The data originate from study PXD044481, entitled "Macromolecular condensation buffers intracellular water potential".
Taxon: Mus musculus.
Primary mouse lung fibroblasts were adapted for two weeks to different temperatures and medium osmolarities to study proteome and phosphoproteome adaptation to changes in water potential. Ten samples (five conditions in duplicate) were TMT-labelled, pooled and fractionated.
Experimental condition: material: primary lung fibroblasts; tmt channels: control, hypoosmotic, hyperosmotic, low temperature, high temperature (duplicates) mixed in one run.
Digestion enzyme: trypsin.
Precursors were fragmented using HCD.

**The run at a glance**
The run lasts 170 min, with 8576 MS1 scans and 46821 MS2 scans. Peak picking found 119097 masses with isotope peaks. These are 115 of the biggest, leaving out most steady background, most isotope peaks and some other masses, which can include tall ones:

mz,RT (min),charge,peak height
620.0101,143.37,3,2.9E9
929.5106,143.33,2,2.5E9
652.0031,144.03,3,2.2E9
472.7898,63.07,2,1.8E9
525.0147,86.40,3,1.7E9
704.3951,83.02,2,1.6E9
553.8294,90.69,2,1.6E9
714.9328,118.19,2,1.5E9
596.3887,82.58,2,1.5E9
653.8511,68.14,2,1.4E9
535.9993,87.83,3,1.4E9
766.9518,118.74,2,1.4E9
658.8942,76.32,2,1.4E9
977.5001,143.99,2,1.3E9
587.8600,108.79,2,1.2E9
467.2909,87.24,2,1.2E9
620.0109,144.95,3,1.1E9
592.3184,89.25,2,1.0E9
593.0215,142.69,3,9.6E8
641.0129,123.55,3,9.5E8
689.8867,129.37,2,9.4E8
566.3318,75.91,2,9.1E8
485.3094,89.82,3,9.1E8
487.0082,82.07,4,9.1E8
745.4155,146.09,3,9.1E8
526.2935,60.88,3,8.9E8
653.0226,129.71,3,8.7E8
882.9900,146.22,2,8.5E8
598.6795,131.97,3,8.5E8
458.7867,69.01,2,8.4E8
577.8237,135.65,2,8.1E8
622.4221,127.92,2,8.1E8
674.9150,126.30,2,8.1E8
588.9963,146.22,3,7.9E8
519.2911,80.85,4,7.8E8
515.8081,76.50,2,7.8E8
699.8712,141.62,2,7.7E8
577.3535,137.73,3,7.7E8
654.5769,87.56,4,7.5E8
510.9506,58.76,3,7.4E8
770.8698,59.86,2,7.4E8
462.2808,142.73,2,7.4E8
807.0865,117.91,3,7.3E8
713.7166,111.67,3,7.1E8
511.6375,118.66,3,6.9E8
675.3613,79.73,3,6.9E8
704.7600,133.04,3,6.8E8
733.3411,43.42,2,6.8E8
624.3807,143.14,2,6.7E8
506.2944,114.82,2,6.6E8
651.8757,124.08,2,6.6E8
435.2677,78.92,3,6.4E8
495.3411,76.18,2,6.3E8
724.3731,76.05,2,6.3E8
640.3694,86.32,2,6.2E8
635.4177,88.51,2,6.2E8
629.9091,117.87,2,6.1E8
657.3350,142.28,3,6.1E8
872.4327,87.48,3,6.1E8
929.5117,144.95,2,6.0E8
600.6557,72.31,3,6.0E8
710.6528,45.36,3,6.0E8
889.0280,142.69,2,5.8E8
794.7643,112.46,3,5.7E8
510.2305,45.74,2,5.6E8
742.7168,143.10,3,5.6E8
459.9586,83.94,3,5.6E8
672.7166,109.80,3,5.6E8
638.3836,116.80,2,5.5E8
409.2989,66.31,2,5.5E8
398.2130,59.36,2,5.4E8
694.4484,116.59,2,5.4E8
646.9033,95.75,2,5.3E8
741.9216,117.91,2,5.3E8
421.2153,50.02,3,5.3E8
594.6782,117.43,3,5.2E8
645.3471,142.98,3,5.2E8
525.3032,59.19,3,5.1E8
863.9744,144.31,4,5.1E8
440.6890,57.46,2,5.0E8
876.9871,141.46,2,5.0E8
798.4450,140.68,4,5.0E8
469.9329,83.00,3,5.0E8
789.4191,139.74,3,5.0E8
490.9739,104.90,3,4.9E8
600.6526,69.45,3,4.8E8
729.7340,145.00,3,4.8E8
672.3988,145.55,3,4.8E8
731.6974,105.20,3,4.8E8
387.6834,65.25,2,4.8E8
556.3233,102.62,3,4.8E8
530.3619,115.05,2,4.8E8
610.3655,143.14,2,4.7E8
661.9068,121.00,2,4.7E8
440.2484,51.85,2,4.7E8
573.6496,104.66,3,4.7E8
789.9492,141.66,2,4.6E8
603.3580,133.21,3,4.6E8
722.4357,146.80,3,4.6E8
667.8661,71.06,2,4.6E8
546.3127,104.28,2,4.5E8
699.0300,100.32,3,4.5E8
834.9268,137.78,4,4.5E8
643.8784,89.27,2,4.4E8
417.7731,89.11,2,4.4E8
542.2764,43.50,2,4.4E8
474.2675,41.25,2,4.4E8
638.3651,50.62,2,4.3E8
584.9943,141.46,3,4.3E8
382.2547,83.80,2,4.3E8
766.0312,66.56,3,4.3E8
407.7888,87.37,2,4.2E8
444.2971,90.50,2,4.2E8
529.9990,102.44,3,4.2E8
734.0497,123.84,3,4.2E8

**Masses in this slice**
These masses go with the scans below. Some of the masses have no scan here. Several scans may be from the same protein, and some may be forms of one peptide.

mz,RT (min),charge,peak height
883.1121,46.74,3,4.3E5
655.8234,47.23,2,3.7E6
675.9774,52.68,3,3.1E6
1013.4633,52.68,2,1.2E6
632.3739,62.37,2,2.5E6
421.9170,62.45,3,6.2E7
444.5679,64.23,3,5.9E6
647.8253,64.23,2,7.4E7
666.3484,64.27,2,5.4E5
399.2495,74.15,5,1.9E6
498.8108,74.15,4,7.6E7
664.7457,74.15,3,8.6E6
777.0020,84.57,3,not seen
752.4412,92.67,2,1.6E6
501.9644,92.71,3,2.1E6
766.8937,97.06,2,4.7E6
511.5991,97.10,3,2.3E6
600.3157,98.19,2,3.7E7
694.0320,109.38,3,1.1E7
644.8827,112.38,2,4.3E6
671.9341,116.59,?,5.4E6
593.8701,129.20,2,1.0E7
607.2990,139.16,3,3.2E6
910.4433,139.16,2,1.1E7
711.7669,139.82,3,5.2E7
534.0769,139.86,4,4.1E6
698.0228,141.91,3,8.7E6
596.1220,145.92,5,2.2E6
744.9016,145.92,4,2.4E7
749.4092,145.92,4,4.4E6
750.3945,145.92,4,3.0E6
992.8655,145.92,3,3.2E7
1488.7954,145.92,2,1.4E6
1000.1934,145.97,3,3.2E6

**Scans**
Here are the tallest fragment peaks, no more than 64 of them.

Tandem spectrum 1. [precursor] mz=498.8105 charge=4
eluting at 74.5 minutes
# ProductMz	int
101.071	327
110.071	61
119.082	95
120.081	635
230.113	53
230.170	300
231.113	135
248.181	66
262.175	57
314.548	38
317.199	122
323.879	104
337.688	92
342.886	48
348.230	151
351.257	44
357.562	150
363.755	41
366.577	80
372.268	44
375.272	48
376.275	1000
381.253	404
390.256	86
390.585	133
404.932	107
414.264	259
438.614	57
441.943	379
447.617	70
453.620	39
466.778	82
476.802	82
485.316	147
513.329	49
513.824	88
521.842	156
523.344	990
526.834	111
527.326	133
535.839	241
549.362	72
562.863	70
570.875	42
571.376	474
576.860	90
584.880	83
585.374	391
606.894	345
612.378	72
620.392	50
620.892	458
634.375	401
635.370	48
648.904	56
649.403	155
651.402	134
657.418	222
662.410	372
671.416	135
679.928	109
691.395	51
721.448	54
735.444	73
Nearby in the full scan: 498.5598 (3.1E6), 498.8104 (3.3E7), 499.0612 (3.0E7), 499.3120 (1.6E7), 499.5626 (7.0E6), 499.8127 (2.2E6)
First choice: [TMT6plex]-K[TMT6plex]RPETVATQFK[TMT6plex]
How sure: near certain
Interpreted peaks:
376.28 → y(1)
523.34 → y(2)
262.18 → y(2)++
651.40 → y(3)
372.27 → b(2)++
485.32 → b(4)++
323.88 → b(4)+++
535.84 → b(5)++
357.56 → b(5)+++
585.37 → b(6)++
390.59 → b(6)+++
620.89 → b(7)++
414.26 → b(7)+++
671.42 → b(8)++
735.44 → b(9)++
634.38 → y(3)-NH3
363.76 → b(2)-NH3++
476.80 → b(4)-NH3++
526.83 → b(5)-H2O++
527.33 → b(5)-NH3++
576.86 → b(6)-NH3++
612.38 → b(7)-NH3++
662.41 → b(8)-H2O++
230.11 → int(TQ)
101.07 → immonium Q
120.08 → immonium F
230.17 → intact tag

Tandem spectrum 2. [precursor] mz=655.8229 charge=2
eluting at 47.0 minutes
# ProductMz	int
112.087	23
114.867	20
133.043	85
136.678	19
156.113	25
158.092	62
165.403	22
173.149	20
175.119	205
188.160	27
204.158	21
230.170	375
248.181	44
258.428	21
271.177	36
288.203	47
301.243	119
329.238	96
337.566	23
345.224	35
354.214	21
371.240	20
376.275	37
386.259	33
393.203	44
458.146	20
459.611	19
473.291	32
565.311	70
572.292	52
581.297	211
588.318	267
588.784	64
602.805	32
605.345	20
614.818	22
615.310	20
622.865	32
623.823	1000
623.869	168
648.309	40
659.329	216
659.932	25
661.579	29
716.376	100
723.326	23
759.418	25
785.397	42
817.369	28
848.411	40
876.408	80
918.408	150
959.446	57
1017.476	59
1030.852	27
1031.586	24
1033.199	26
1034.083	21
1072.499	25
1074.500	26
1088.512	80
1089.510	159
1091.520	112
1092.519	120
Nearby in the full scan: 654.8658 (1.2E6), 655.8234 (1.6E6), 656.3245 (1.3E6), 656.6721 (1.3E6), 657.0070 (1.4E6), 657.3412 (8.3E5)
First choice: [TMT6plex]-VGSDQC[Carbamidomethyl]M[Oxidation]LR
How sure: near certain
Interpreted peaks:
175.12 → y(1)
288.20 → y(2)
723.33 → y(5)
329.24 → b(1)
386.26 → b(2)
473.29 → b(3)
588.32 → b(4)
716.38 → b(5)
876.41 → b(6)
158.09 → y(1)-NH3
271.18 → y(2)-NH3
371.24 → y(3)-CH4SO
659.33 → y(5)-CH4SO
918.41 → y(8)-CH4SO
959.45 → b(7)-CH4SO
301.24 → a(1)
848.41 → a(6)
623.82 → parent-CH4SO++
112.09 → immonium R-NH3
133.04 → immonium C(cam)
230.17 → intact tag

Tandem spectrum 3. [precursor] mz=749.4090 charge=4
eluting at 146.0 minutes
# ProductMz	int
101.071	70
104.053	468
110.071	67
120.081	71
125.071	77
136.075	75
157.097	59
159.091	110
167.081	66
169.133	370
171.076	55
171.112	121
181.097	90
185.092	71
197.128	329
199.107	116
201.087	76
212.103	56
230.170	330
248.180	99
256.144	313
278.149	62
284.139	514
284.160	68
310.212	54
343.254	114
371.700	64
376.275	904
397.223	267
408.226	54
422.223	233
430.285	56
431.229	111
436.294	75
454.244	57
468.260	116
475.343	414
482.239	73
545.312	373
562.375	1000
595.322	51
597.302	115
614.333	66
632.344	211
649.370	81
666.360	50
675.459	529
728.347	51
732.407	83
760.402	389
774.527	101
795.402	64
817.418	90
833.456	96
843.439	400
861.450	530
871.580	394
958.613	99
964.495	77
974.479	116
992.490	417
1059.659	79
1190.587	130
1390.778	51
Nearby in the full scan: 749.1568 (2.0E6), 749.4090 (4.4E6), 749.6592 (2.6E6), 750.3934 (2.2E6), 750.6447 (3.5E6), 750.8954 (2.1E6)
First choice: [TMT6plex]-LSDSQTMPTP[Oxidation]WLAEMTSPVISVK[TMT6plex] with an M+2 precursor
How sure: toss-up
Alternatives: [TMT6plex]-LSDSQTMPTPWLAEM[Oxidation]TSPVISVK[TMT6plex] with an M+2 precursor (long shot); [TMT6plex]-LSDSQTMPTPW[Oxidation]LAEMTSPVISVK[TMT6plex] with an M+2 precursor (long shot)
Positional isomers that this scan does not fully resolve.
Interpreted peaks (first sequence):
376.28 → y(1)
475.34 → y(2)
562.38 → y(3)
675.46 → y(4)
774.53 → y(5)
871.58 → y(6)
436.29 → y(6)++
958.61 → y(7)
1059.66 → y(8)
1390.78 → y(11)
343.25 → b(1)
430.29 → b(2)
545.31 → b(3)
632.34 → b(4)
760.40 → b(5)
861.45 → b(6)
992.49 → b(7)
1190.59 → b(9)
614.33 → b(4)-H2O
843.44 → b(6)-H2O
974.48 → b(7)-H2O
732.41 → a(5)
833.46 → a(6)
964.50 → a(7)
157.10 → int(SP-CO)
167.08 → int(SP-H2O)
169.13 → int(PV-CO)
171.11 → int(PT-CO)
181.10 → int(PT-H2O)
185.09 → int(SP)
197.13 → int(PV)
199.11 → int(PT)
201.09 → int(AE)
284.16 → int(SPV)
310.21 → int(PVI)
101.07 → immonium Q
104.05 → immonium M
159.09 → immonium W
230.17 → intact tag

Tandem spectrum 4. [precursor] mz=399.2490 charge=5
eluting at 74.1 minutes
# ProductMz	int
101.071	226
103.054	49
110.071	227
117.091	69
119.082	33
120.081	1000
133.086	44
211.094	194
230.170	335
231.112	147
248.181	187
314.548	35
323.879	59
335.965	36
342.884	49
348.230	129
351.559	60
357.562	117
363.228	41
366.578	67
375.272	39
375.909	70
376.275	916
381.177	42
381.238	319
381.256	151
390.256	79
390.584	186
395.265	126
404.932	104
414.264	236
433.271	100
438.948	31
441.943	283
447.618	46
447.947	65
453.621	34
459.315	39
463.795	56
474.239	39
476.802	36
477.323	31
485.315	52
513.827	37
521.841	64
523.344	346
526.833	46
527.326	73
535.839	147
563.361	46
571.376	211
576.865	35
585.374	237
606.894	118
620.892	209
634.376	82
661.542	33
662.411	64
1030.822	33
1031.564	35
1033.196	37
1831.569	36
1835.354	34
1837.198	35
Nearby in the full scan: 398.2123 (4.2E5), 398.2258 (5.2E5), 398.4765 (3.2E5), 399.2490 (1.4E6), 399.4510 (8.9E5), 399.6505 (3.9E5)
Same neutral mass as scan 1, in a different charge state and at about the same time. Shared peaks include that scan's b(5)++, b(5)+++, b(6)++, b(6)+++, b(7)++, b(7)+++, y(1) and y(2).
First choice: [TMT6plex]-K[TMT6plex]RPETVATQFK[TMT6plex]
How sure: near certain
Interpreted peaks:
376.28 → y(1)
523.34 → y(2)
485.32 → b(4)++
323.88 → b(4)+++
535.84 → b(5)++
357.56 → b(5)+++
585.37 → b(6)++
390.58 → b(6)+++
620.89 → b(7)++
414.26 → b(7)+++
447.95 → b(8)+++
634.38 → y(3)-NH3
476.80 → b(4)-NH3++
526.83 → b(5)-H2O++
527.33 → b(5)-NH3++
576.87 → b(6)-NH3++
662.41 → b(8)-H2O++
101.07 → immonium Q
120.08 → immonium F
230.17 → intact tag

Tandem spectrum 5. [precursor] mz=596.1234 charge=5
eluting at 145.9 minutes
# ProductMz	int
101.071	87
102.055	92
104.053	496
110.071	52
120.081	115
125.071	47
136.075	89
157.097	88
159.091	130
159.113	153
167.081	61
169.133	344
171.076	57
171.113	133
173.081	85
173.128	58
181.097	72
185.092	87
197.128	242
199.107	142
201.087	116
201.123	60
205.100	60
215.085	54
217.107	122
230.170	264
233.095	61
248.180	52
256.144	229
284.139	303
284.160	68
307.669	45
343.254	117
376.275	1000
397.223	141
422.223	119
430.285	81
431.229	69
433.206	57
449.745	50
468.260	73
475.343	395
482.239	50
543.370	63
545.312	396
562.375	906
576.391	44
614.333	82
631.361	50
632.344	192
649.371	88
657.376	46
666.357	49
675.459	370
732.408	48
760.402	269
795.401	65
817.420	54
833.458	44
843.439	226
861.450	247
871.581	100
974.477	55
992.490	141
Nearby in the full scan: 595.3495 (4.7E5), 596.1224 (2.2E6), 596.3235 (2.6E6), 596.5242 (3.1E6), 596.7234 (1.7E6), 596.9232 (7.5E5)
First choice: [TMT6plex]-LSDSQTMPTPWLAEMTSPVISVK[TMT6plex]
How sure: near certain
Interpreted peaks:
376.28 → y(1)
475.34 → y(2)
562.38 → y(3)
675.46 → y(4)
871.58 → y(6)
343.25 → b(1)
430.29 → b(2)
545.31 → b(3)
632.34 → b(4)
760.40 → b(5)
861.45 → b(6)
992.49 → b(7)
614.33 → b(4)-H2O
843.44 → b(6)-H2O
974.48 → b(7)-H2O
732.41 → a(5)
833.46 → a(6)
157.10 → int(SP-CO)
167.08 → int(SP-H2O)
169.13 → int(PV-CO)
171.11 → int(PT-CO)
173.13 → int(IS-CO)
181.10 → int(PT-H2O)
185.09 → int(SP)
197.13 → int(PV)
199.11 → int(PT)
201.09 → int(AE)
201.12 → int(IS)
205.10 → int(TM-CO)
215.09 → int(TM-H2O)
233.10 → int(TM)
256.14 → int(PW-CO)
284.14 → int(PW)
284.16 → int(SPV)
397.22 → int(PWL)
468.26 → int(PWLA)
482.24 → int(PTPW)
666.36 → int(PTPWLA)
101.07 → immonium Q
102.06 → immonium E
104.05 → immonium M
159.09 → immonium W
230.17 → intact tag

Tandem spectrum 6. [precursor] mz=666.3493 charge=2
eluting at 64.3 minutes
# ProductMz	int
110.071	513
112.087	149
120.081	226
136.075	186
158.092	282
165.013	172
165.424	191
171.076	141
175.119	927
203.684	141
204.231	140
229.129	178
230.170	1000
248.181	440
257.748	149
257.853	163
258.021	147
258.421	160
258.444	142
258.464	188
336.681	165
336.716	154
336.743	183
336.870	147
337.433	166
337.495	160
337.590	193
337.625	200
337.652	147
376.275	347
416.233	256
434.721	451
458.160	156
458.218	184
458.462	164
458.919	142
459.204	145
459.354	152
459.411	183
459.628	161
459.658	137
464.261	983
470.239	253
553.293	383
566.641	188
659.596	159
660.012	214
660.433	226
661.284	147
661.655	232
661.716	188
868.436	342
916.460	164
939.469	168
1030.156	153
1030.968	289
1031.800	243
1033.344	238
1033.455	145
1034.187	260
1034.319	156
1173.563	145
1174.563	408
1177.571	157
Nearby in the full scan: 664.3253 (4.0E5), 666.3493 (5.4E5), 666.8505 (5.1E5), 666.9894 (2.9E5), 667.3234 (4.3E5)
First choice: [TMT6plex]-GEHLSDAFAR
How sure: very likely
Interpreted peaks:
175.12 → y(1)
464.26 → y(4)
916.46 → y(8)
416.23 → b(2)
553.29 → b(3)
868.44 → b(6)
434.72 → b(6)++
939.47 → b(7)
470.24 → b(7)++
158.09 → y(1)-NH3
229.13 → y(2)-NH3
110.07 → immonium H
112.09 → immonium R-NH3
120.08 → immonium F
230.17 → intact tag

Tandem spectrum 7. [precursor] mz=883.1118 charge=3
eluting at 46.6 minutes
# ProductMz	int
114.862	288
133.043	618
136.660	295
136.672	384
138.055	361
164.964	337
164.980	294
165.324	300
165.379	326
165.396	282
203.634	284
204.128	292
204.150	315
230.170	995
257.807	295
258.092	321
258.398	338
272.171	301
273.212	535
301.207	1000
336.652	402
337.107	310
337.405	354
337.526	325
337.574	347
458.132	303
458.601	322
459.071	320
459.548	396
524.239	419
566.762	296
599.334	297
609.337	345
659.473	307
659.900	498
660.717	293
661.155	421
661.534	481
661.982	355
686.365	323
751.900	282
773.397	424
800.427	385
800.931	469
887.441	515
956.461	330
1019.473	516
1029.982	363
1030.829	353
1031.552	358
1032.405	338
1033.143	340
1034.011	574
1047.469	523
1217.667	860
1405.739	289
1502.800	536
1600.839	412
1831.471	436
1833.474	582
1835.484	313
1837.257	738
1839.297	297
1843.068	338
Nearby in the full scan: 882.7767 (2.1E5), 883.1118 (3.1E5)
First choice: [TMT6plex]-APNSSSNC[Carbamidomethyl]PPSTPTSESSK[TMT6plex]PR with an M+1 precursor
How sure: near certain
Interpreted peaks:
272.17 → y(2)
1217.67 → y(9)
609.34 → y(9)++
1405.74 → y(11)
1502.80 → y(12)
751.90 → y(12)++
800.43 → y(13)++
301.21 → b(1)
599.33 → b(4)
686.37 → b(5)
773.40 → b(6)
887.44 → b(7)
1047.47 → b(8)
273.21 → a(1)
1019.47 → a(8)
133.04 → immonium C(cam)
230.17 → intact tag
800.93 → y(13)++ isotope

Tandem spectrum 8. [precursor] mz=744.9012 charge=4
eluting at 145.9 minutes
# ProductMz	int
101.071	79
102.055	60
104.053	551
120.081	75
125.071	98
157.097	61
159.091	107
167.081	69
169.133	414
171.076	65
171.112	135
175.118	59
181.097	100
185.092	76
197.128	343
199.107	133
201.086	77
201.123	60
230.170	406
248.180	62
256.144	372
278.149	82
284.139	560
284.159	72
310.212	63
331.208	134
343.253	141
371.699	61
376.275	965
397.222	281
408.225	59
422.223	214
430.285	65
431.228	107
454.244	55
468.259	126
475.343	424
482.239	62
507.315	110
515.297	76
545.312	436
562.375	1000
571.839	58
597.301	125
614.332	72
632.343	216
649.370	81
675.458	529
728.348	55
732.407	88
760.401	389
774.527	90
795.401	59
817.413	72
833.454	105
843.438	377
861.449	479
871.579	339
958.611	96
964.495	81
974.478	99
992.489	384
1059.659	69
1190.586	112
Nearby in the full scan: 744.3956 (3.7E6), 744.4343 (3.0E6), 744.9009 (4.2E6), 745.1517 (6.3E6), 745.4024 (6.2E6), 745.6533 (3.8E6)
Same neutral mass as scan 5, at another charge and at about the same time. The peaks in common include scan 5's b(5), b(6), b(7), y(1), y(2), y(3), y(4) and y(6).
First choice: [TMT6plex]-LSDSQTMPTPWLAEMTSPVISVK[TMT6plex]
How sure: near certain
Interpreted peaks:
376.28 → y(1)
475.34 → y(2)
562.38 → y(3)
675.46 → y(4)
774.53 → y(5)
871.58 → y(6)
958.61 → y(7)
1059.66 → y(8)
343.25 → b(1)
430.29 → b(2)
545.31 → b(3)
632.34 → b(4)
760.40 → b(5)
861.45 → b(6)
992.49 → b(7)
1190.59 → b(9)
614.33 → b(4)-H2O
843.44 → b(6)-H2O
974.48 → b(7)-H2O
732.41 → a(5)
833.45 → a(6)
964.50 → a(7)
157.10 → int(SP-CO)
167.08 → int(SP-H2O)
169.13 → int(PV-CO)
171.11 → int(PT-CO)
181.10 → int(PT-H2O)
185.09 → int(SP)
197.13 → int(PV)
199.11 → int(PT)
201.09 → int(AE)
201.12 → int(IS)
256.14 → int(PW-CO)
284.14 → int(PW)
284.16 → int(SPV)
310.21 → int(PVI)
397.22 → int(PWL)
468.26 → int(PWLA)
482.24 → int(PTPW)
597.30 → int(PWLAE)
101.07 → immonium Q
102.06 → immonium E
104.05 → immonium M
159.09 → immonium W
230.17 → intact tag

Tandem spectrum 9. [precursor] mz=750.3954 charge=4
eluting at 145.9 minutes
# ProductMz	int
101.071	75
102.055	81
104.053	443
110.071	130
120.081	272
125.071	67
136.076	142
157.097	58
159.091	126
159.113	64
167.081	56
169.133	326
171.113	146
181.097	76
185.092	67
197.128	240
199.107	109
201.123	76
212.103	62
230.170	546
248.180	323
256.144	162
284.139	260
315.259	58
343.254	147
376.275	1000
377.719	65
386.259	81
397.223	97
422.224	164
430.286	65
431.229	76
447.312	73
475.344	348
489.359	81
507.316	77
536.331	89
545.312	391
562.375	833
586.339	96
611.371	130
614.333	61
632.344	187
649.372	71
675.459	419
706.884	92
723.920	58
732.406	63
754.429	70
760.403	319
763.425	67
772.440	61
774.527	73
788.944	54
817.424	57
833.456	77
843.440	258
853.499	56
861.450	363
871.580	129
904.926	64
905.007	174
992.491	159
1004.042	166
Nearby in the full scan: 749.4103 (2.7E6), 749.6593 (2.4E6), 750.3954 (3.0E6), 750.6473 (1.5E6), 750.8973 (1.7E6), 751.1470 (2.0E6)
Against scan 5, this peptide measures about 21.97 Da heavier. Recurring here: that scan's b(5), b(6), b(7), y(1), y(2), y(3), y(4) and y(6).
First choice: [TMT6plex]-LSDSQTMPTPWLAEMTSPVISVK[TMT6plex] plus a sodium ion in place of a proton (+21.982 Da), site not determined
How sure: very likely
Interpreted peaks:
376.28 → y(1)
475.34 → y(2)
562.38 → y(3)
675.46 → y(4)
774.53 → y(5)
871.58 → y(6)
706.88 → y(11)++
763.43 → y(12)++
1004.04 → y(16)++
343.25 → b(1)
430.29 → b(2)
545.31 → b(3)
632.34 → b(4)
760.40 → b(5)
861.45 → b(6)
992.49 → b(7)
614.33 → b(4)-H2O
843.44 → b(6)-H2O
315.26 → a(1)
732.41 → a(5)
833.46 → a(6)
157.10 → int(SP-CO)
167.08 → int(SP-H2O)
169.13 → int(PV-CO)
171.11 → int(PT-CO)
181.10 → int(PT-H2O)
185.09 → int(SP)
197.13 → int(PV)
199.11 → int(PT)
201.12 → int(IS)
256.14 → int(PW-CO)
284.14 → int(PW)
397.22 → int(PWL)
101.07 → immonium Q
104.05 → immonium M
159.09 → immonium W
230.17 → intact tag

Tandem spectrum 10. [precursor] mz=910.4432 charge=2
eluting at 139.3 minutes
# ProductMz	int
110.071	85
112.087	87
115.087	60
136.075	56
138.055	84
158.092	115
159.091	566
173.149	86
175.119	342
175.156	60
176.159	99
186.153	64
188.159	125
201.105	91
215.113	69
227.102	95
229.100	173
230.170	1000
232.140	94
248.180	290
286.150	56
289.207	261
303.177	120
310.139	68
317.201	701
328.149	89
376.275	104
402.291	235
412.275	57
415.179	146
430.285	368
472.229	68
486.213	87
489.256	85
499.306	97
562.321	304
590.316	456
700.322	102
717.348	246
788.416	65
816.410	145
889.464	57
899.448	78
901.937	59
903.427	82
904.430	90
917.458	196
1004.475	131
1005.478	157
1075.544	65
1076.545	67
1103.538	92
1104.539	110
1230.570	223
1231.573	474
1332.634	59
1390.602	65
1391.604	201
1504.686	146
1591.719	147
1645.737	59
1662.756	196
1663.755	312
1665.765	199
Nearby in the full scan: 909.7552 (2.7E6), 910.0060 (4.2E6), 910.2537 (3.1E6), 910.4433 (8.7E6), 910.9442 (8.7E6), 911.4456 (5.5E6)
First choice: [TMT6plex]-SLC[Carbamidomethyl]PETWPMWAGR
How sure: near certain
Interpreted peaks:
175.12 → y(1)
232.14 → y(2)
303.18 → y(3)
489.26 → y(4)
717.35 → y(6)
903.43 → y(7)
1004.48 → y(8)
1230.57 → y(10)
1390.60 → y(11)
317.20 → b(1)
430.29 → b(2)
590.32 → b(3)
816.41 → b(5)
917.46 → b(6)
1103.54 → b(7)
158.09 → y(1)-NH3
215.11 → y(2)-NH3
286.15 → y(3)-NH3
472.23 → y(4)-NH3
700.32 → y(6)-NH3
412.28 → b(2)-H2O
899.45 → b(6)-H2O
289.21 → a(1)
402.29 → a(2)
562.32 → a(3)
788.42 → a(5)
889.46 → a(6)
1075.54 → a(7)
901.94 → parent-NH3++
201.11 → int(PM-CO)
227.10 → int(PE)
229.10 → int(PM)
310.14 → int(PET-H2O)
328.15 → int(PET)
415.18 → int(WPM)
486.21 → int(PMWA)
112.09 → immonium R-NH3
159.09 → immonium W
230.17 → intact tag
904.43 → y(7) isotope
1005.48 → y(8) isotope
1076.55 → a(7) isotope
1104.54 → b(7) isotope

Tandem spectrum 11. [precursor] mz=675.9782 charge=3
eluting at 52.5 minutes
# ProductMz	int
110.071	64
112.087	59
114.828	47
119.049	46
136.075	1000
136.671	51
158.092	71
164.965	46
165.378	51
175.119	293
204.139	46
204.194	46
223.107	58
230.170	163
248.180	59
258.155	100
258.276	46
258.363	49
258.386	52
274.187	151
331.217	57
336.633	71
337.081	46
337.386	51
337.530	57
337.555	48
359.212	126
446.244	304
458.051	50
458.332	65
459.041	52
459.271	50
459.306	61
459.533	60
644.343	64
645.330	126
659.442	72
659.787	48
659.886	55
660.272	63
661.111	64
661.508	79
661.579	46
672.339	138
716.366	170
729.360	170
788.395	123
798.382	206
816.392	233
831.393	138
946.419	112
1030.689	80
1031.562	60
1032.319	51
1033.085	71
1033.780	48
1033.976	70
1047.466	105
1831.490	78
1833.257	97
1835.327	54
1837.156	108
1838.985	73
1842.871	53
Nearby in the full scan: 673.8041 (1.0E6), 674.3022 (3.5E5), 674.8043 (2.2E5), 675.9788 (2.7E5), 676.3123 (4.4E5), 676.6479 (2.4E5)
First choice: [TMT6plex]-ESPEGSYTDDANQEVR
How sure: near certain
Interpreted peaks:
175.12 → y(1)
274.19 → y(2)
645.33 → y(5)
716.37 → y(6)
831.39 → y(7)
946.42 → y(8)
1047.47 → y(9)
359.21 → b(1)
446.24 → b(2)
672.34 → b(4)
729.36 → b(5)
816.39 → b(6)
158.09 → y(1)-NH3
798.38 → b(6)-H2O
331.22 → a(1)
644.34 → a(4)
788.40 → a(6)
112.09 → immonium R-NH3
136.08 → immonium Y
230.17 → intact tag

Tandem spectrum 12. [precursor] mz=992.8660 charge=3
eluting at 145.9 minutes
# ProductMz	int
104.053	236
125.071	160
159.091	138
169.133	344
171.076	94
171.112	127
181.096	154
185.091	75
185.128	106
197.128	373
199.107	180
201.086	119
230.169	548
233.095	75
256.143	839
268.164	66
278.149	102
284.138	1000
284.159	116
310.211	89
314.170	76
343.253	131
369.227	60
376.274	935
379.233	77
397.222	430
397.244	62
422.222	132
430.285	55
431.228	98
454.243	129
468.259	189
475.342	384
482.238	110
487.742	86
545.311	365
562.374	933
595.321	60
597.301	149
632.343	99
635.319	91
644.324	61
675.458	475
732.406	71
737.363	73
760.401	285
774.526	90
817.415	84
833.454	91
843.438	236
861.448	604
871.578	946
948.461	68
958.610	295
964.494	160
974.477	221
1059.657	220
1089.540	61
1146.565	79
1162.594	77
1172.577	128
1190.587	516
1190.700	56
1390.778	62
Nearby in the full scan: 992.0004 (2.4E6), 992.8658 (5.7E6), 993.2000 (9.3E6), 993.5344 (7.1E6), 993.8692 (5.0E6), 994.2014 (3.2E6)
The same neutral mass as scan 8, at another charge and at about the same time. The peaks in common include scan 8's y(1), y(2), y(3), y(4), y(5), y(6), y(7) and y(8).
First choice: [TMT6plex]-LSDSQTMPTPWLAEMTSPVISVK[TMT6plex]
How sure: near certain
Interpreted peaks:
376.27 → y(1)
475.34 → y(2)
562.37 → y(3)
675.46 → y(4)
774.53 → y(5)
871.58 → y(6)
958.61 → y(7)
1059.66 → y(8)
1190.70 → y(9)
1390.78 → y(11)
343.25 → b(1)
430.29 → b(2)
545.31 → b(3)
632.34 → b(4)
760.40 → b(5)
861.45 → b(6)
1089.54 → b(8)
1190.59 → b(9)
843.44 → b(6)-H2O
974.48 → b(7)-H2O
1172.58 → b(9)-H2O
732.41 → a(5)
833.45 → a(6)
1162.59 → a(9)
169.13 → int(PV-CO)
171.11 → int(PT-CO)
181.10 → int(PT-H2O)
185.09 → int(SP)
185.13 → int(LA)
197.13 → int(PV)
199.11 → int(PT)
201.09 → int(AE)
233.10 → int(TM)
256.14 → int(PW-CO)
284.14 → int(PW)
284.16 → int(SPV)
310.21 → int(PVI)
314.17 → int(LAE)
397.22 → int(PWL)
397.24 → int(SPVI)
468.26 → int(PWLA)
482.24 → int(PTPW)
595.32 → int(PTPWL)
597.30 → int(PWLAE)
104.05 → immonium M
159.09 → immonium W
230.17 → intact tag

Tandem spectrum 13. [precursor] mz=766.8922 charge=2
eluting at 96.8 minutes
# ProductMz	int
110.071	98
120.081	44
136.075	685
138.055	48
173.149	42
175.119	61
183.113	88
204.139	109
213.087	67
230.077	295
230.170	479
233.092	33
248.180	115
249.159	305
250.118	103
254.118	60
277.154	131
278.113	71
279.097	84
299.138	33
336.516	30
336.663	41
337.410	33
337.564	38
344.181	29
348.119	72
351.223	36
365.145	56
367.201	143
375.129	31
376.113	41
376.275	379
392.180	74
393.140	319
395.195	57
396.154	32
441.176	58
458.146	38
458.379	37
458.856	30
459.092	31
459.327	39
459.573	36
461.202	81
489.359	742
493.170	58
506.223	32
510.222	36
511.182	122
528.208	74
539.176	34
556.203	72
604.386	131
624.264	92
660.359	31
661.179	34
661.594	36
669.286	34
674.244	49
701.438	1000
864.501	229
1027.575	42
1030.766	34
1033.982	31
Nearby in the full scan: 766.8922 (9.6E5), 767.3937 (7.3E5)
First choice: IYDNYYPDLK[TMT6plex]
How sure: near certain
Interpreted peaks:
376.28 → y(1)
489.36 → y(2)
604.39 → y(3)
701.44 → y(4)
864.50 → y(5)
277.15 → b(2)
392.18 → b(3)
506.22 → b(4)
669.29 → b(5)
249.16 → a(2)
213.09 → int(PD)
230.08 → int(DN)
250.12 → int(NY-CO)
278.11 → int(NY)
279.10 → int(YD)
393.14 → int(YDN)
441.18 → int(NYY)
556.20 → int(YDNY)
136.08 → immonium Y
230.17 → intact tag

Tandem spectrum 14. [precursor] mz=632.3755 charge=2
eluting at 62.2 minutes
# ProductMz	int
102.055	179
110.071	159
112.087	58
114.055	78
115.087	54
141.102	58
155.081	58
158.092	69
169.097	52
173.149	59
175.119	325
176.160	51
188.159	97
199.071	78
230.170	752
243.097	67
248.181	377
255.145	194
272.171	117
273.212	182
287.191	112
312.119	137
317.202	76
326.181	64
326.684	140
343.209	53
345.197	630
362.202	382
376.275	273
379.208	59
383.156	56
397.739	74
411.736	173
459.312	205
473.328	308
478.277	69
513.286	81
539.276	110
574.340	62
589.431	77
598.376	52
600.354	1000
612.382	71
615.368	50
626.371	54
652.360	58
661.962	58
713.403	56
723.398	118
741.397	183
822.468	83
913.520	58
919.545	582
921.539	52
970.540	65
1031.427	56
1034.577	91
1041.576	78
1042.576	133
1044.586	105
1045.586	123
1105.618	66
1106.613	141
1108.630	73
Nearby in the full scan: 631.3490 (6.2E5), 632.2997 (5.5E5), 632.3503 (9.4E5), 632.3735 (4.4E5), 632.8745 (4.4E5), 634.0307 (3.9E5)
First choice: [TMT6plex]-N[Deamidated]GHLAVVAPR
How sure: very likely
Interpreted peaks:
175.12 → y(1)
272.17 → y(2)
343.21 → y(3)
612.38 → y(6)
919.55 → y(9)
345.20 → b(1)
539.28 → b(3)
652.36 → b(4)
723.40 → b(5)
362.20 → b(5)++
822.47 → b(6)
411.74 → b(6)++
921.54 → b(7)
158.09 → y(1)-NH3
255.15 → y(2)-NH3
326.18 → y(3)-NH3
317.20 → a(1)
379.21 → int(GHLA)
110.07 → immonium H
112.09 → immonium R-NH3
230.17 → intact tag

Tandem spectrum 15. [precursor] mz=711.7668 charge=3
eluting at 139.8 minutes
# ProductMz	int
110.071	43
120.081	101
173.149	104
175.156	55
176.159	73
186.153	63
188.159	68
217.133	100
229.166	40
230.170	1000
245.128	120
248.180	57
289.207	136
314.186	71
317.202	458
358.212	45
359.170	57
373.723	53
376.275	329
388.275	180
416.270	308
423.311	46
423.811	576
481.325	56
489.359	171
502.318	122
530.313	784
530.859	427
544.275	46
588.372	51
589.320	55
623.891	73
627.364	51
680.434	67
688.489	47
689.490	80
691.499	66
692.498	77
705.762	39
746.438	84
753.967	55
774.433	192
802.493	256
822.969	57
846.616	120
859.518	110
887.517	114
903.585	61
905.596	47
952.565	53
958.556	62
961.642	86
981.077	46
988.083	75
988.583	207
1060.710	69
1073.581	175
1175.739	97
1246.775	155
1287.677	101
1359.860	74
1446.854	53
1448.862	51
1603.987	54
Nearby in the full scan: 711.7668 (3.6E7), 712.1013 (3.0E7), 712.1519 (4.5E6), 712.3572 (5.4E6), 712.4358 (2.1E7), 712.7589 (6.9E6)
First choice: [TMT6plex]-SVNPFLADVDK[TMT6plex]LK[TMT6plex]
How sure: near certain
Interpreted peaks:
376.28 → y(1)
489.36 → y(2)
846.62 → y(3)
423.81 → y(3)++
961.64 → y(4)
481.33 → y(4)++
1060.71 → y(5)
530.86 → y(5)++
1175.74 → y(6)
588.37 → y(6)++
1246.78 → y(7)
623.89 → y(7)++
1359.86 → y(8)
680.43 → y(8)++
753.97 → y(9)++
1603.99 → y(10)
802.49 → y(10)++
859.52 → y(11)++
317.20 → b(1)
416.27 → b(2)
530.31 → b(3)
627.36 → b(4)
774.43 → b(5)
887.52 → b(6)
958.56 → b(7)
1073.58 → b(8)
1287.68 → b(10)
822.97 → b(11)++
289.21 → a(1)
388.28 → a(2)
502.32 → a(3)
746.44 → a(5)
705.76 → parent-H2O+++
217.13 → int(PF-CO)
245.13 → int(PF)
358.21 → int(PFL)
359.17 → int(NPF)
544.28 → int(PFLAD)
120.08 → immonium F
230.17 → intact tag

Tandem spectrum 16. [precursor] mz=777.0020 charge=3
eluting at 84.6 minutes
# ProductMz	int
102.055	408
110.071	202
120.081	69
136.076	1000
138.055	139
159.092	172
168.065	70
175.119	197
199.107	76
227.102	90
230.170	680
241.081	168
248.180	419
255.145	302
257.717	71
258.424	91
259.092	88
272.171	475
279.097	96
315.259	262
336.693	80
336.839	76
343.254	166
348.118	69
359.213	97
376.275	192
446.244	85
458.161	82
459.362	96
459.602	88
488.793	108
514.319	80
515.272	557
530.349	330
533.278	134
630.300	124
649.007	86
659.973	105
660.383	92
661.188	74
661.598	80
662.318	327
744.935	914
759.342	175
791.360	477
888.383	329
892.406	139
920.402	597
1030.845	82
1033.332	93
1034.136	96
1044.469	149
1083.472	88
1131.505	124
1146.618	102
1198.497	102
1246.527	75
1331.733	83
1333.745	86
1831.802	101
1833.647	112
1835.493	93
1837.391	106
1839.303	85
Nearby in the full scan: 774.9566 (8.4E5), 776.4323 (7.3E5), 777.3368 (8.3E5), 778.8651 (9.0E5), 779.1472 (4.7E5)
First choice: [TMT6plex]-ESSEEEYDSGVEEDGWPR
How sure: near certain
Interpreted peaks:
175.12 → y(1)
272.17 → y(2)
515.27 → y(4)
630.30 → y(5)
759.34 → y(6)
888.38 → y(7)
1044.47 → y(9)
1131.51 → y(10)
1246.53 → y(11)
359.21 → b(1)
446.24 → b(2)
533.28 → b(3)
662.32 → b(4)
791.36 → b(5)
920.40 → b(6)
1083.47 → b(7)
1198.50 → b(8)
255.15 → y(2)-NH3
892.41 → a(6)
241.08 → int(EE-H2O)
259.09 → int(EE)
279.10 → int(YD)
102.06 → immonium E
136.08 → immonium Y
159.09 → immonium W
230.17 → intact tag

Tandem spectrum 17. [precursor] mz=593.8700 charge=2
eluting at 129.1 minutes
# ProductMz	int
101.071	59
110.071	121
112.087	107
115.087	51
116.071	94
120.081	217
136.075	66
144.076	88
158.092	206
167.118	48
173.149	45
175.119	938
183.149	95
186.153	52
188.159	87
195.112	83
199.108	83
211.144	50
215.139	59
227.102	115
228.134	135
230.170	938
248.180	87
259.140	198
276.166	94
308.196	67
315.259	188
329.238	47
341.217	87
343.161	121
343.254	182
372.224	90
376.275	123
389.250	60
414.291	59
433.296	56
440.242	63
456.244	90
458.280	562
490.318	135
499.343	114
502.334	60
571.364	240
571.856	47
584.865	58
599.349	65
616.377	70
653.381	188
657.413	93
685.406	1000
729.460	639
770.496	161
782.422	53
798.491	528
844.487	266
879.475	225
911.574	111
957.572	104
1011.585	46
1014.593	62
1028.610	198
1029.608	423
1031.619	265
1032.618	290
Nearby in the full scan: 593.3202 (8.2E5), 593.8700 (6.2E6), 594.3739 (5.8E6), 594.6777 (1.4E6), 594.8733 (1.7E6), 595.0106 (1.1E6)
First choice: [TMT6plex]-IDLNLLTR
How sure: near certain
Interpreted peaks:
175.12 → y(1)
276.17 → y(2)
389.25 → y(3)
502.33 → y(4)
616.38 → y(5)
729.46 → y(6)
844.49 → y(7)
343.25 → b(1)
458.28 → b(2)
571.36 → b(3)
685.41 → b(4)
798.49 → b(5)
911.57 → b(6)
158.09 → y(1)-NH3
259.14 → y(2)-NH3
372.22 → y(3)-NH3
599.35 → y(5)-NH3
315.26 → a(1)
657.41 → a(4)
770.50 → a(5)
584.87 → parent-H2O++
215.14 → int(LT)
228.13 → int(LN)
341.22 → int(LNL)
343.16 → int(DLN)
456.24 → int(DLNL)
112.09 → immonium R-NH3
230.17 → intact tag

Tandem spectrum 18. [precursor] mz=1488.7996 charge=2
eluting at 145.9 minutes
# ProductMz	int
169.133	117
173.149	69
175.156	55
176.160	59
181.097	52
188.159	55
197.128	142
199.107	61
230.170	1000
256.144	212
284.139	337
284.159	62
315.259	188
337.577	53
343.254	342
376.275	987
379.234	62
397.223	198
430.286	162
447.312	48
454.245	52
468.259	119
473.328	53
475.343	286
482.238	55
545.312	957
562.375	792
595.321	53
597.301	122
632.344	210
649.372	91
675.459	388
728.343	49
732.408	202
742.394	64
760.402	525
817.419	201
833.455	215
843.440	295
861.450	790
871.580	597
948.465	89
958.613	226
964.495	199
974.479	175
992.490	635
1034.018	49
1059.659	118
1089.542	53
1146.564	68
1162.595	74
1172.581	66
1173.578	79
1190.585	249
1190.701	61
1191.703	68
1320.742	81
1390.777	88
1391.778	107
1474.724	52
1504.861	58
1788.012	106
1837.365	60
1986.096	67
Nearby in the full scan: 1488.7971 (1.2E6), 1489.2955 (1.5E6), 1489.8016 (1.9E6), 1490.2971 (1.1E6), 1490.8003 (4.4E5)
The same neutral mass as scan 5, in a different charge state and at about the same time. Recurring here: scan 5's b(5), b(6), b(7), y(1), y(2), y(3), y(4) and y(6).
First choice: [TMT6plex]-LSDSQTMPTPWLAEMTSPVISVK[TMT6plex]
How sure: near certain
Interpreted peaks:
376.28 → y(1)
475.34 → y(2)
562.38 → y(3)
675.46 → y(4)
871.58 → y(6)
958.61 → y(7)
1059.66 → y(8)
1190.70 → y(9)
1390.78 → y(11)
343.25 → b(1)
430.29 → b(2)
545.31 → b(3)
632.34 → b(4)
760.40 → b(5)
861.45 → b(6)
992.49 → b(7)
1089.54 → b(8)
1190.59 → b(9)
742.39 → b(5)-H2O
843.44 → b(6)-H2O
974.48 → b(7)-H2O
1172.58 → b(9)-H2O
315.26 → a(1)
732.41 → a(5)
833.46 → a(6)
964.50 → a(7)
1162.60 → a(9)
169.13 → int(PV-CO)
181.10 → int(PT-H2O)
197.13 → int(PV)
199.11 → int(PT)
256.14 → int(PW-CO)
284.14 → int(PW)
284.16 → int(SPV)
397.22 → int(PWL)
468.26 → int(PWLA)
482.24 → int(PTPW)
595.32 → int(PTPWL)
597.30 → int(PWLAE)
728.34 → int(PWLAEM)
230.17 → intact tag
1173.58 → b(9)-H2O isotope
1191.70 → y(9) isotope
1391.78 → y(11) isotope

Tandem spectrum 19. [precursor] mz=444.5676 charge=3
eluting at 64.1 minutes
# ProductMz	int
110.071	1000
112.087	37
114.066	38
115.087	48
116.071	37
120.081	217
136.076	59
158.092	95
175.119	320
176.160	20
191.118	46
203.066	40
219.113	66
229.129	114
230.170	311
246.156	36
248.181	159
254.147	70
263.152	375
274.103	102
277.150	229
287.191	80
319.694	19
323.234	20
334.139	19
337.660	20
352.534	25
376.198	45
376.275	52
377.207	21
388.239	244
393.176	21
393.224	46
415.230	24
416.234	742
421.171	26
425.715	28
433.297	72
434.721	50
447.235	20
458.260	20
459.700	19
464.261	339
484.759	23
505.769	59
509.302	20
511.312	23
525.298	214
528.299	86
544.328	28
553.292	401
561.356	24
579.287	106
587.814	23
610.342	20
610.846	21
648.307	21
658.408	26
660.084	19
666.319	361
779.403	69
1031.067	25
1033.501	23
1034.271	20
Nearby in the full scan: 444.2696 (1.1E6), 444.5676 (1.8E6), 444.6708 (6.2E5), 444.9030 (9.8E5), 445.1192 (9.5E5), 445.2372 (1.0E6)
Same neutral mass as scan 6, at another charge and at about the same time. Recurring here: that scan's b(2), b(3), b(6)++, y(1) and y(4).
First choice: [TMT6plex]-GEHLSDAFAR
How sure: near certain
Interpreted peaks:
175.12 → y(1)
246.16 → y(2)
393.22 → y(3)
464.26 → y(4)
579.29 → y(5)
666.32 → y(6)
779.40 → y(7)
287.19 → b(1)
416.23 → b(2)
553.29 → b(3)
277.15 → b(3)++
377.21 → b(5)++
434.72 → b(6)++
158.09 → y(1)-NH3
229.13 → y(2)-NH3
376.20 → y(3)-NH3
447.24 → y(4)-NH3
648.31 → y(6)-H2O
425.72 → b(6)-H2O++
388.24 → a(2)
525.30 → a(3)
191.12 → int(AF-CO)
203.07 → int(SD)
219.11 → int(AF)
274.10 → int(SDA)
334.14 → int(DAF)
421.17 → int(SDAF)
110.07 → immonium H
112.09 → immonium R-NH3
120.08 → immonium F
230.17 → intact tag

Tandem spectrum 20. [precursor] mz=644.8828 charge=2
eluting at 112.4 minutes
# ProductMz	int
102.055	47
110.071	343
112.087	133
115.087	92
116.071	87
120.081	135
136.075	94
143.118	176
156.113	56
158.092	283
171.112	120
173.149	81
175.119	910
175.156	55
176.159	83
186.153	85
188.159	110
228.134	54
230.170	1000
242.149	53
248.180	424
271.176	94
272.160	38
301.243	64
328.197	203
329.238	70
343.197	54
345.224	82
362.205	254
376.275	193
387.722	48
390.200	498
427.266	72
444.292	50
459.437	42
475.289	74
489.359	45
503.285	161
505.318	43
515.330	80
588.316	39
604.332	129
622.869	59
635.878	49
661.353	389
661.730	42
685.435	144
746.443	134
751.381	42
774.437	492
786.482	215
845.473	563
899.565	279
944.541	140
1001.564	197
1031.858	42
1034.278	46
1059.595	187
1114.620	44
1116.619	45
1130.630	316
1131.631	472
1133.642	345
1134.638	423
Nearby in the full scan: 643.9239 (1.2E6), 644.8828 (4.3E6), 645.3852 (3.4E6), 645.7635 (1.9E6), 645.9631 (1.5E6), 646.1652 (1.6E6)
First choice: [TMT6plex]-C[Carbamidomethyl]LTGLAVGLR
How sure: near certain
Interpreted peaks:
175.12 → y(1)
345.22 → y(3)
444.29 → y(4)
515.33 → y(5)
685.44 → y(7)
786.48 → y(8)
899.57 → y(9)
390.20 → b(1)
503.29 → b(2)
604.33 → b(3)
661.35 → b(4)
774.44 → b(5)
845.47 → b(6)
944.54 → b(7)
1001.56 → b(8)
158.09 → y(1)-NH3
271.18 → y(2)-NH3
328.20 → y(3)-NH3
427.27 → y(4)-NH3
362.21 → a(1)
475.29 → a(2)
746.44 → a(5)
635.88 → parent-H2O++
143.12 → int(GL-CO)
171.11 → int(GL)
228.13 → int(AVG)
242.15 → int(GLA)
272.16 → int(LTG)
343.20 → int(TGLA)
112.09 → immonium R-NH3
230.17 → intact tag

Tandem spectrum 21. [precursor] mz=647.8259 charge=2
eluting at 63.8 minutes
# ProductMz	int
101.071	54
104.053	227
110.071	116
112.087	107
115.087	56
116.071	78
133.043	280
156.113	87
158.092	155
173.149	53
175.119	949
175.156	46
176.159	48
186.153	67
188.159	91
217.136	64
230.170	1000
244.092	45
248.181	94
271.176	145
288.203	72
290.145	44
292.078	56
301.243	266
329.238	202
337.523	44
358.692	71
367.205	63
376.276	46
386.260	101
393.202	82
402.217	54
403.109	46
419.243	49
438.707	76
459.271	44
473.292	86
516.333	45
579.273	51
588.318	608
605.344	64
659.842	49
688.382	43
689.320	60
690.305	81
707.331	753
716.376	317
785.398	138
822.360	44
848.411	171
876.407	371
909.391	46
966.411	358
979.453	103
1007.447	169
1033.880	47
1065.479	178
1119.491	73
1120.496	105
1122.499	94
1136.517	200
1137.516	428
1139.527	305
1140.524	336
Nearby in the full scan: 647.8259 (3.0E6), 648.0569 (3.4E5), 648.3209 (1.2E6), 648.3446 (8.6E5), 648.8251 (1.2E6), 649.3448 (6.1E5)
Compared with scan 2, this peptide measures about 15.99 Da lighter. Shared peaks include scan 2's b(1), b(2), b(3), b(4), b(5), b(6), y(1) and y(2). Moved by the same mass: scan 2's y(5) to 707.33.
First choice: [TMT6plex]-VGSDQC[Carbamidomethyl]MLR
How sure: near certain
Interpreted peaks:
175.12 → y(1)
288.20 → y(2)
419.24 → y(3)
579.27 → y(4)
707.33 → y(5)
822.36 → y(6)
909.39 → y(7)
966.41 → y(8)
329.24 → b(1)
386.26 → b(2)
473.29 → b(3)
588.32 → b(4)
716.38 → b(5)
876.41 → b(6)
1007.45 → b(7)
158.09 → y(1)-NH3
271.18 → y(2)-NH3
402.22 → y(3)-NH3
690.31 → y(5)-NH3
301.24 → a(1)
688.38 → a(5)
848.41 → a(6)
979.45 → a(7)
244.09 → int(DQ)
292.08 → int(C[Carbamidomethyl]M)
101.07 → immonium Q
104.05 → immonium M
112.09 → immonium R-NH3
133.04 → immonium C(cam)
230.17 → intact tag

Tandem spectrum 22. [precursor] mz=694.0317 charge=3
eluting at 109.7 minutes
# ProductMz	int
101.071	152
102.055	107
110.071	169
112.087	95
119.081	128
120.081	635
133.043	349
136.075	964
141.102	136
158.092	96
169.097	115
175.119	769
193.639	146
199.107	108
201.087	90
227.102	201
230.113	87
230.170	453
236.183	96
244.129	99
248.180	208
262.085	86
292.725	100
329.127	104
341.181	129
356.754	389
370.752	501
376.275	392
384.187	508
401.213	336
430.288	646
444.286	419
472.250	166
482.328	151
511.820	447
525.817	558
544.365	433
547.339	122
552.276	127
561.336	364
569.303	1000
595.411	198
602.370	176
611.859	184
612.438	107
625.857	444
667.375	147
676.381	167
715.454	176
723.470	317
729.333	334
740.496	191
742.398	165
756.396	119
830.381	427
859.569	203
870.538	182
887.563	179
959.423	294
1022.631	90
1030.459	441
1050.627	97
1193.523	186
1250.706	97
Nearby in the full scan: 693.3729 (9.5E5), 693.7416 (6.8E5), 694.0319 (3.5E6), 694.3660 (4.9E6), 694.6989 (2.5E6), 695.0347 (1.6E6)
First choice: [TMT6plex]-RLLQFYAETC[Carbamidomethyl]PAPER
How sure: near certain
Interpreted peaks:
175.12 → y(1)
401.21 → y(3)
472.25 → y(4)
569.30 → y(5)
729.33 → y(6)
830.38 → y(7)
959.42 → y(8)
1030.46 → y(9)
1193.52 → y(10)
193.64 → b(1)++
612.44 → b(3)
740.50 → b(4)
370.75 → b(4)++
887.56 → b(5)
444.29 → b(5)++
1050.63 → b(6)
525.82 → b(6)++
561.34 → b(7)++
1250.71 → b(8)
625.86 → b(8)++
676.38 → b(9)++
756.40 → b(10)++
158.09 → y(1)-NH3
384.19 → y(3)-NH3
552.28 → y(5)-NH3
482.33 → b(2)-NH3
595.41 → b(3)-NH3
723.47 → b(4)-NH3
870.54 → b(5)-NH3
667.38 → b(9)-H2O++
859.57 → a(5)
1022.63 → a(6)
141.10 → int(PA-CO)
169.10 → int(PA)
199.11 → int(PE-CO)
201.09 → int(AE)
227.10 → int(PE)
262.09 → int(TC[Carbamidomethyl])
329.13 → int(C[Carbamidomethyl]PA)
101.07 → immonium Q
102.06 → immonium E
112.09 → immonium R-NH3
120.08 → immonium F
133.04 → immonium C(cam)
136.08 → immonium Y
230.17 → intact tag

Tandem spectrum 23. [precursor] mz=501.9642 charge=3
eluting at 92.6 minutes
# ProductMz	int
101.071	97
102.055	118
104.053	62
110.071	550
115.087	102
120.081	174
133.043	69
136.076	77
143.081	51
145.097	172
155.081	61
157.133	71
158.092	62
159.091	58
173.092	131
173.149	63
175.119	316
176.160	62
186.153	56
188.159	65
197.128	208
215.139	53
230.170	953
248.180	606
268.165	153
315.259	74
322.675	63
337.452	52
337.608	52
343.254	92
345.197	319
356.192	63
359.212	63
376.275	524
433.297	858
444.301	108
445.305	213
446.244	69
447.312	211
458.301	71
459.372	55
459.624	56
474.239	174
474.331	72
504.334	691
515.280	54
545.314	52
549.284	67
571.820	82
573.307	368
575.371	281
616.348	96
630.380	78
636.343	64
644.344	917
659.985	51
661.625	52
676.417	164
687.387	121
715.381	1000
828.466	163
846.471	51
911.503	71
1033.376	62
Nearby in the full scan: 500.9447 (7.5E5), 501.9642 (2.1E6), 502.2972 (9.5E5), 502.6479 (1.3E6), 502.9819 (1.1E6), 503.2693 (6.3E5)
First choice: [TMT6plex]-N[Deamidated]EVAALTAAGK[TMT6plex]
How sure: near certain
Interpreted peaks:
376.28 → y(1)
433.30 → y(2)
504.33 → y(3)
575.37 → y(4)
676.42 → y(5)
345.20 → b(1)
474.24 → b(2)
573.31 → b(3)
644.34 → b(4)
715.38 → b(5)
828.47 → b(6)
911.50 → b(7)-H2O
446.24 → a(2)
545.31 → a(3)
616.35 → a(4)
687.39 → a(5)
115.09 → int(AA-CO)
143.08 → int(AA)
145.10 → int(TA-CO)
155.08 → int(TA-H2O)
173.09 → int(TA)
197.13 → int(LT-H2O)
215.14 → int(LT)
102.06 → immonium E
230.17 → intact tag

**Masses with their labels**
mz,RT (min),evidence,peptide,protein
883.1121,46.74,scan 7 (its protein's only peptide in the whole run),[TMT6plex]-APNSSSNC[Carbamidomethyl]PPSTPTSESSK[TMT6plex]PR with an M+1 precursor,Aff4 (rests on one peptide)
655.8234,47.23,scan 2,[TMT6plex]-VGSDQC[Carbamidomethyl]M[Oxidation]LR,Cxadr
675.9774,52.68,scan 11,[TMT6plex]-ESPEGSYTDDANQEVR,Fnbp1l
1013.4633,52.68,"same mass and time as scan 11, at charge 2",[TMT6plex]-ESPEGSYTDDANQEVR,Fnbp1l
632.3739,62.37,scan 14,[TMT6plex]-N[Deamidated]GHLAVVAPR,Myo1c
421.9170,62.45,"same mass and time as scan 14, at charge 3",[TMT6plex]-N[Deamidated]GHLAVVAPR,Myo1c
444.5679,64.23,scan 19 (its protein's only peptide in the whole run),[TMT6plex]-GEHLSDAFAR,Gstt1 (rests on one peptide)
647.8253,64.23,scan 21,[TMT6plex]-VGSDQC[Carbamidomethyl]MLR,Cxadr
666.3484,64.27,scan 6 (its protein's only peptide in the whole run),[TMT6plex]-GEHLSDAFAR,Gstt1 (rests on one peptide)
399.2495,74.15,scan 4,[TMT6plex]-K[TMT6plex]RPETVATQFK[TMT6plex],Myo1c
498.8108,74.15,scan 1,[TMT6plex]-K[TMT6plex]RPETVATQFK[TMT6plex],Myo1c
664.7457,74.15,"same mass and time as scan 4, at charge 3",[TMT6plex]-K[TMT6plex]RPETVATQFK[TMT6plex],Myo1c
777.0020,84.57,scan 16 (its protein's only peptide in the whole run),[TMT6plex]-ESSEEEYDSGVEEDGWPR,Clpx (rests on one peptide)
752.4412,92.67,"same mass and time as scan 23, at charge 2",[TMT6plex]-N[Deamidated]EVAALTAAGK[TMT6plex],Atp5f1c
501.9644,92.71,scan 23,[TMT6plex]-N[Deamidated]EVAALTAAGK[TMT6plex],Atp5f1c
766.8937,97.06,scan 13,IYDNYYPDLK[TMT6plex],Cxadr
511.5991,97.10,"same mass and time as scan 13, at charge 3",IYDNYYPDLK[TMT6plex],Cxadr
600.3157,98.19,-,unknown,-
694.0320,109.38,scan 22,[TMT6plex]-RLLQFYAETC[Carbamidomethyl]PAPER,Myo1c
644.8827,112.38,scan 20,[TMT6plex]-C[Carbamidomethyl]LTGLAVGLR,Ckap5
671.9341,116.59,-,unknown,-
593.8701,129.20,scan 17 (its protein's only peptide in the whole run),[TMT6plex]-IDLNLLTR,Aff4 (rests on one peptide)
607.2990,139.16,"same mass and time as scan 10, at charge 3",[TMT6plex]-SLC[Carbamidomethyl]PETWPMWAGR,Myo1c
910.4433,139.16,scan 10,[TMT6plex]-SLC[Carbamidomethyl]PETWPMWAGR,Myo1c
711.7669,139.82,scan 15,[TMT6plex]-SVNPFLADVDK[TMT6plex]LK[TMT6plex],Ckap5
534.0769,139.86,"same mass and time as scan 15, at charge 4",[TMT6plex]-SVNPFLADVDK[TMT6plex]LK[TMT6plex],Ckap5
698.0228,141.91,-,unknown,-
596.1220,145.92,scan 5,[TMT6plex]-LSDSQTMPTPWLAEMTSPVISVK[TMT6plex],Cxadr
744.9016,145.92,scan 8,[TMT6plex]-LSDSQTMPTPWLAEMTSPVISVK[TMT6plex],Cxadr
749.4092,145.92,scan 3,[TMT6plex]-LSDSQTMPTP[Oxidation]WLAEMTSPVISVK[TMT6plex] with an M+2 precursor (site uncertain),Cxadr
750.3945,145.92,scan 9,[TMT6plex]-LSDSQTMPTPWLAEMTSPVISVK[TMT6plex] + a sodium ion in place of a proton (+21.982 Da) (site open),Cxadr
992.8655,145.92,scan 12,[TMT6plex]-LSDSQTMPTPWLAEMTSPVISVK[TMT6plex],Cxadr
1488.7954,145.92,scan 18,[TMT6plex]-LSDSQTMPTPWLAEMTSPVISVK[TMT6plex],Cxadr
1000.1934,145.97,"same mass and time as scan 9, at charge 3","[TMT6plex]-LSDSQTMPTPWLAEMTSPVISVK[TMT6plex], carrying a sodium ion in place of a proton (+21.982 Da) at an undetermined site",Cxadr

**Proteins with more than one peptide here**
- Scans 1, 4, 10, 14 and 22: 4 peptides of Unconventional myosin-Ic (Myo1c, Q9WTI7). These scans cover residues 152-166, 595-605, 677-689 and 1050-1059 of its 1063 residues.
- Scans 2, 3, 5, 8, 9, 12, 13, 18 and 21: 3 peptides of Coxsackievirus and adenovirus receptor homolog (Cxadr, P97792). These scans cover residues 79-88, 178-200 and 218-226 of its 365 residues.
- Scans 7 and 17: 2 peptides of AF4/FMR2 family member 4 (Aff4, Q9ESC8). These scans cover residues 713-720 and 879-899 of its 1160 residues.
- Scans 15 and 20: 2 peptides of Cytoskeleton-associated protein 5 (Ckap5, A2AGT5). These scans cover residues 343-352 and 474-486 of its 2032 residues.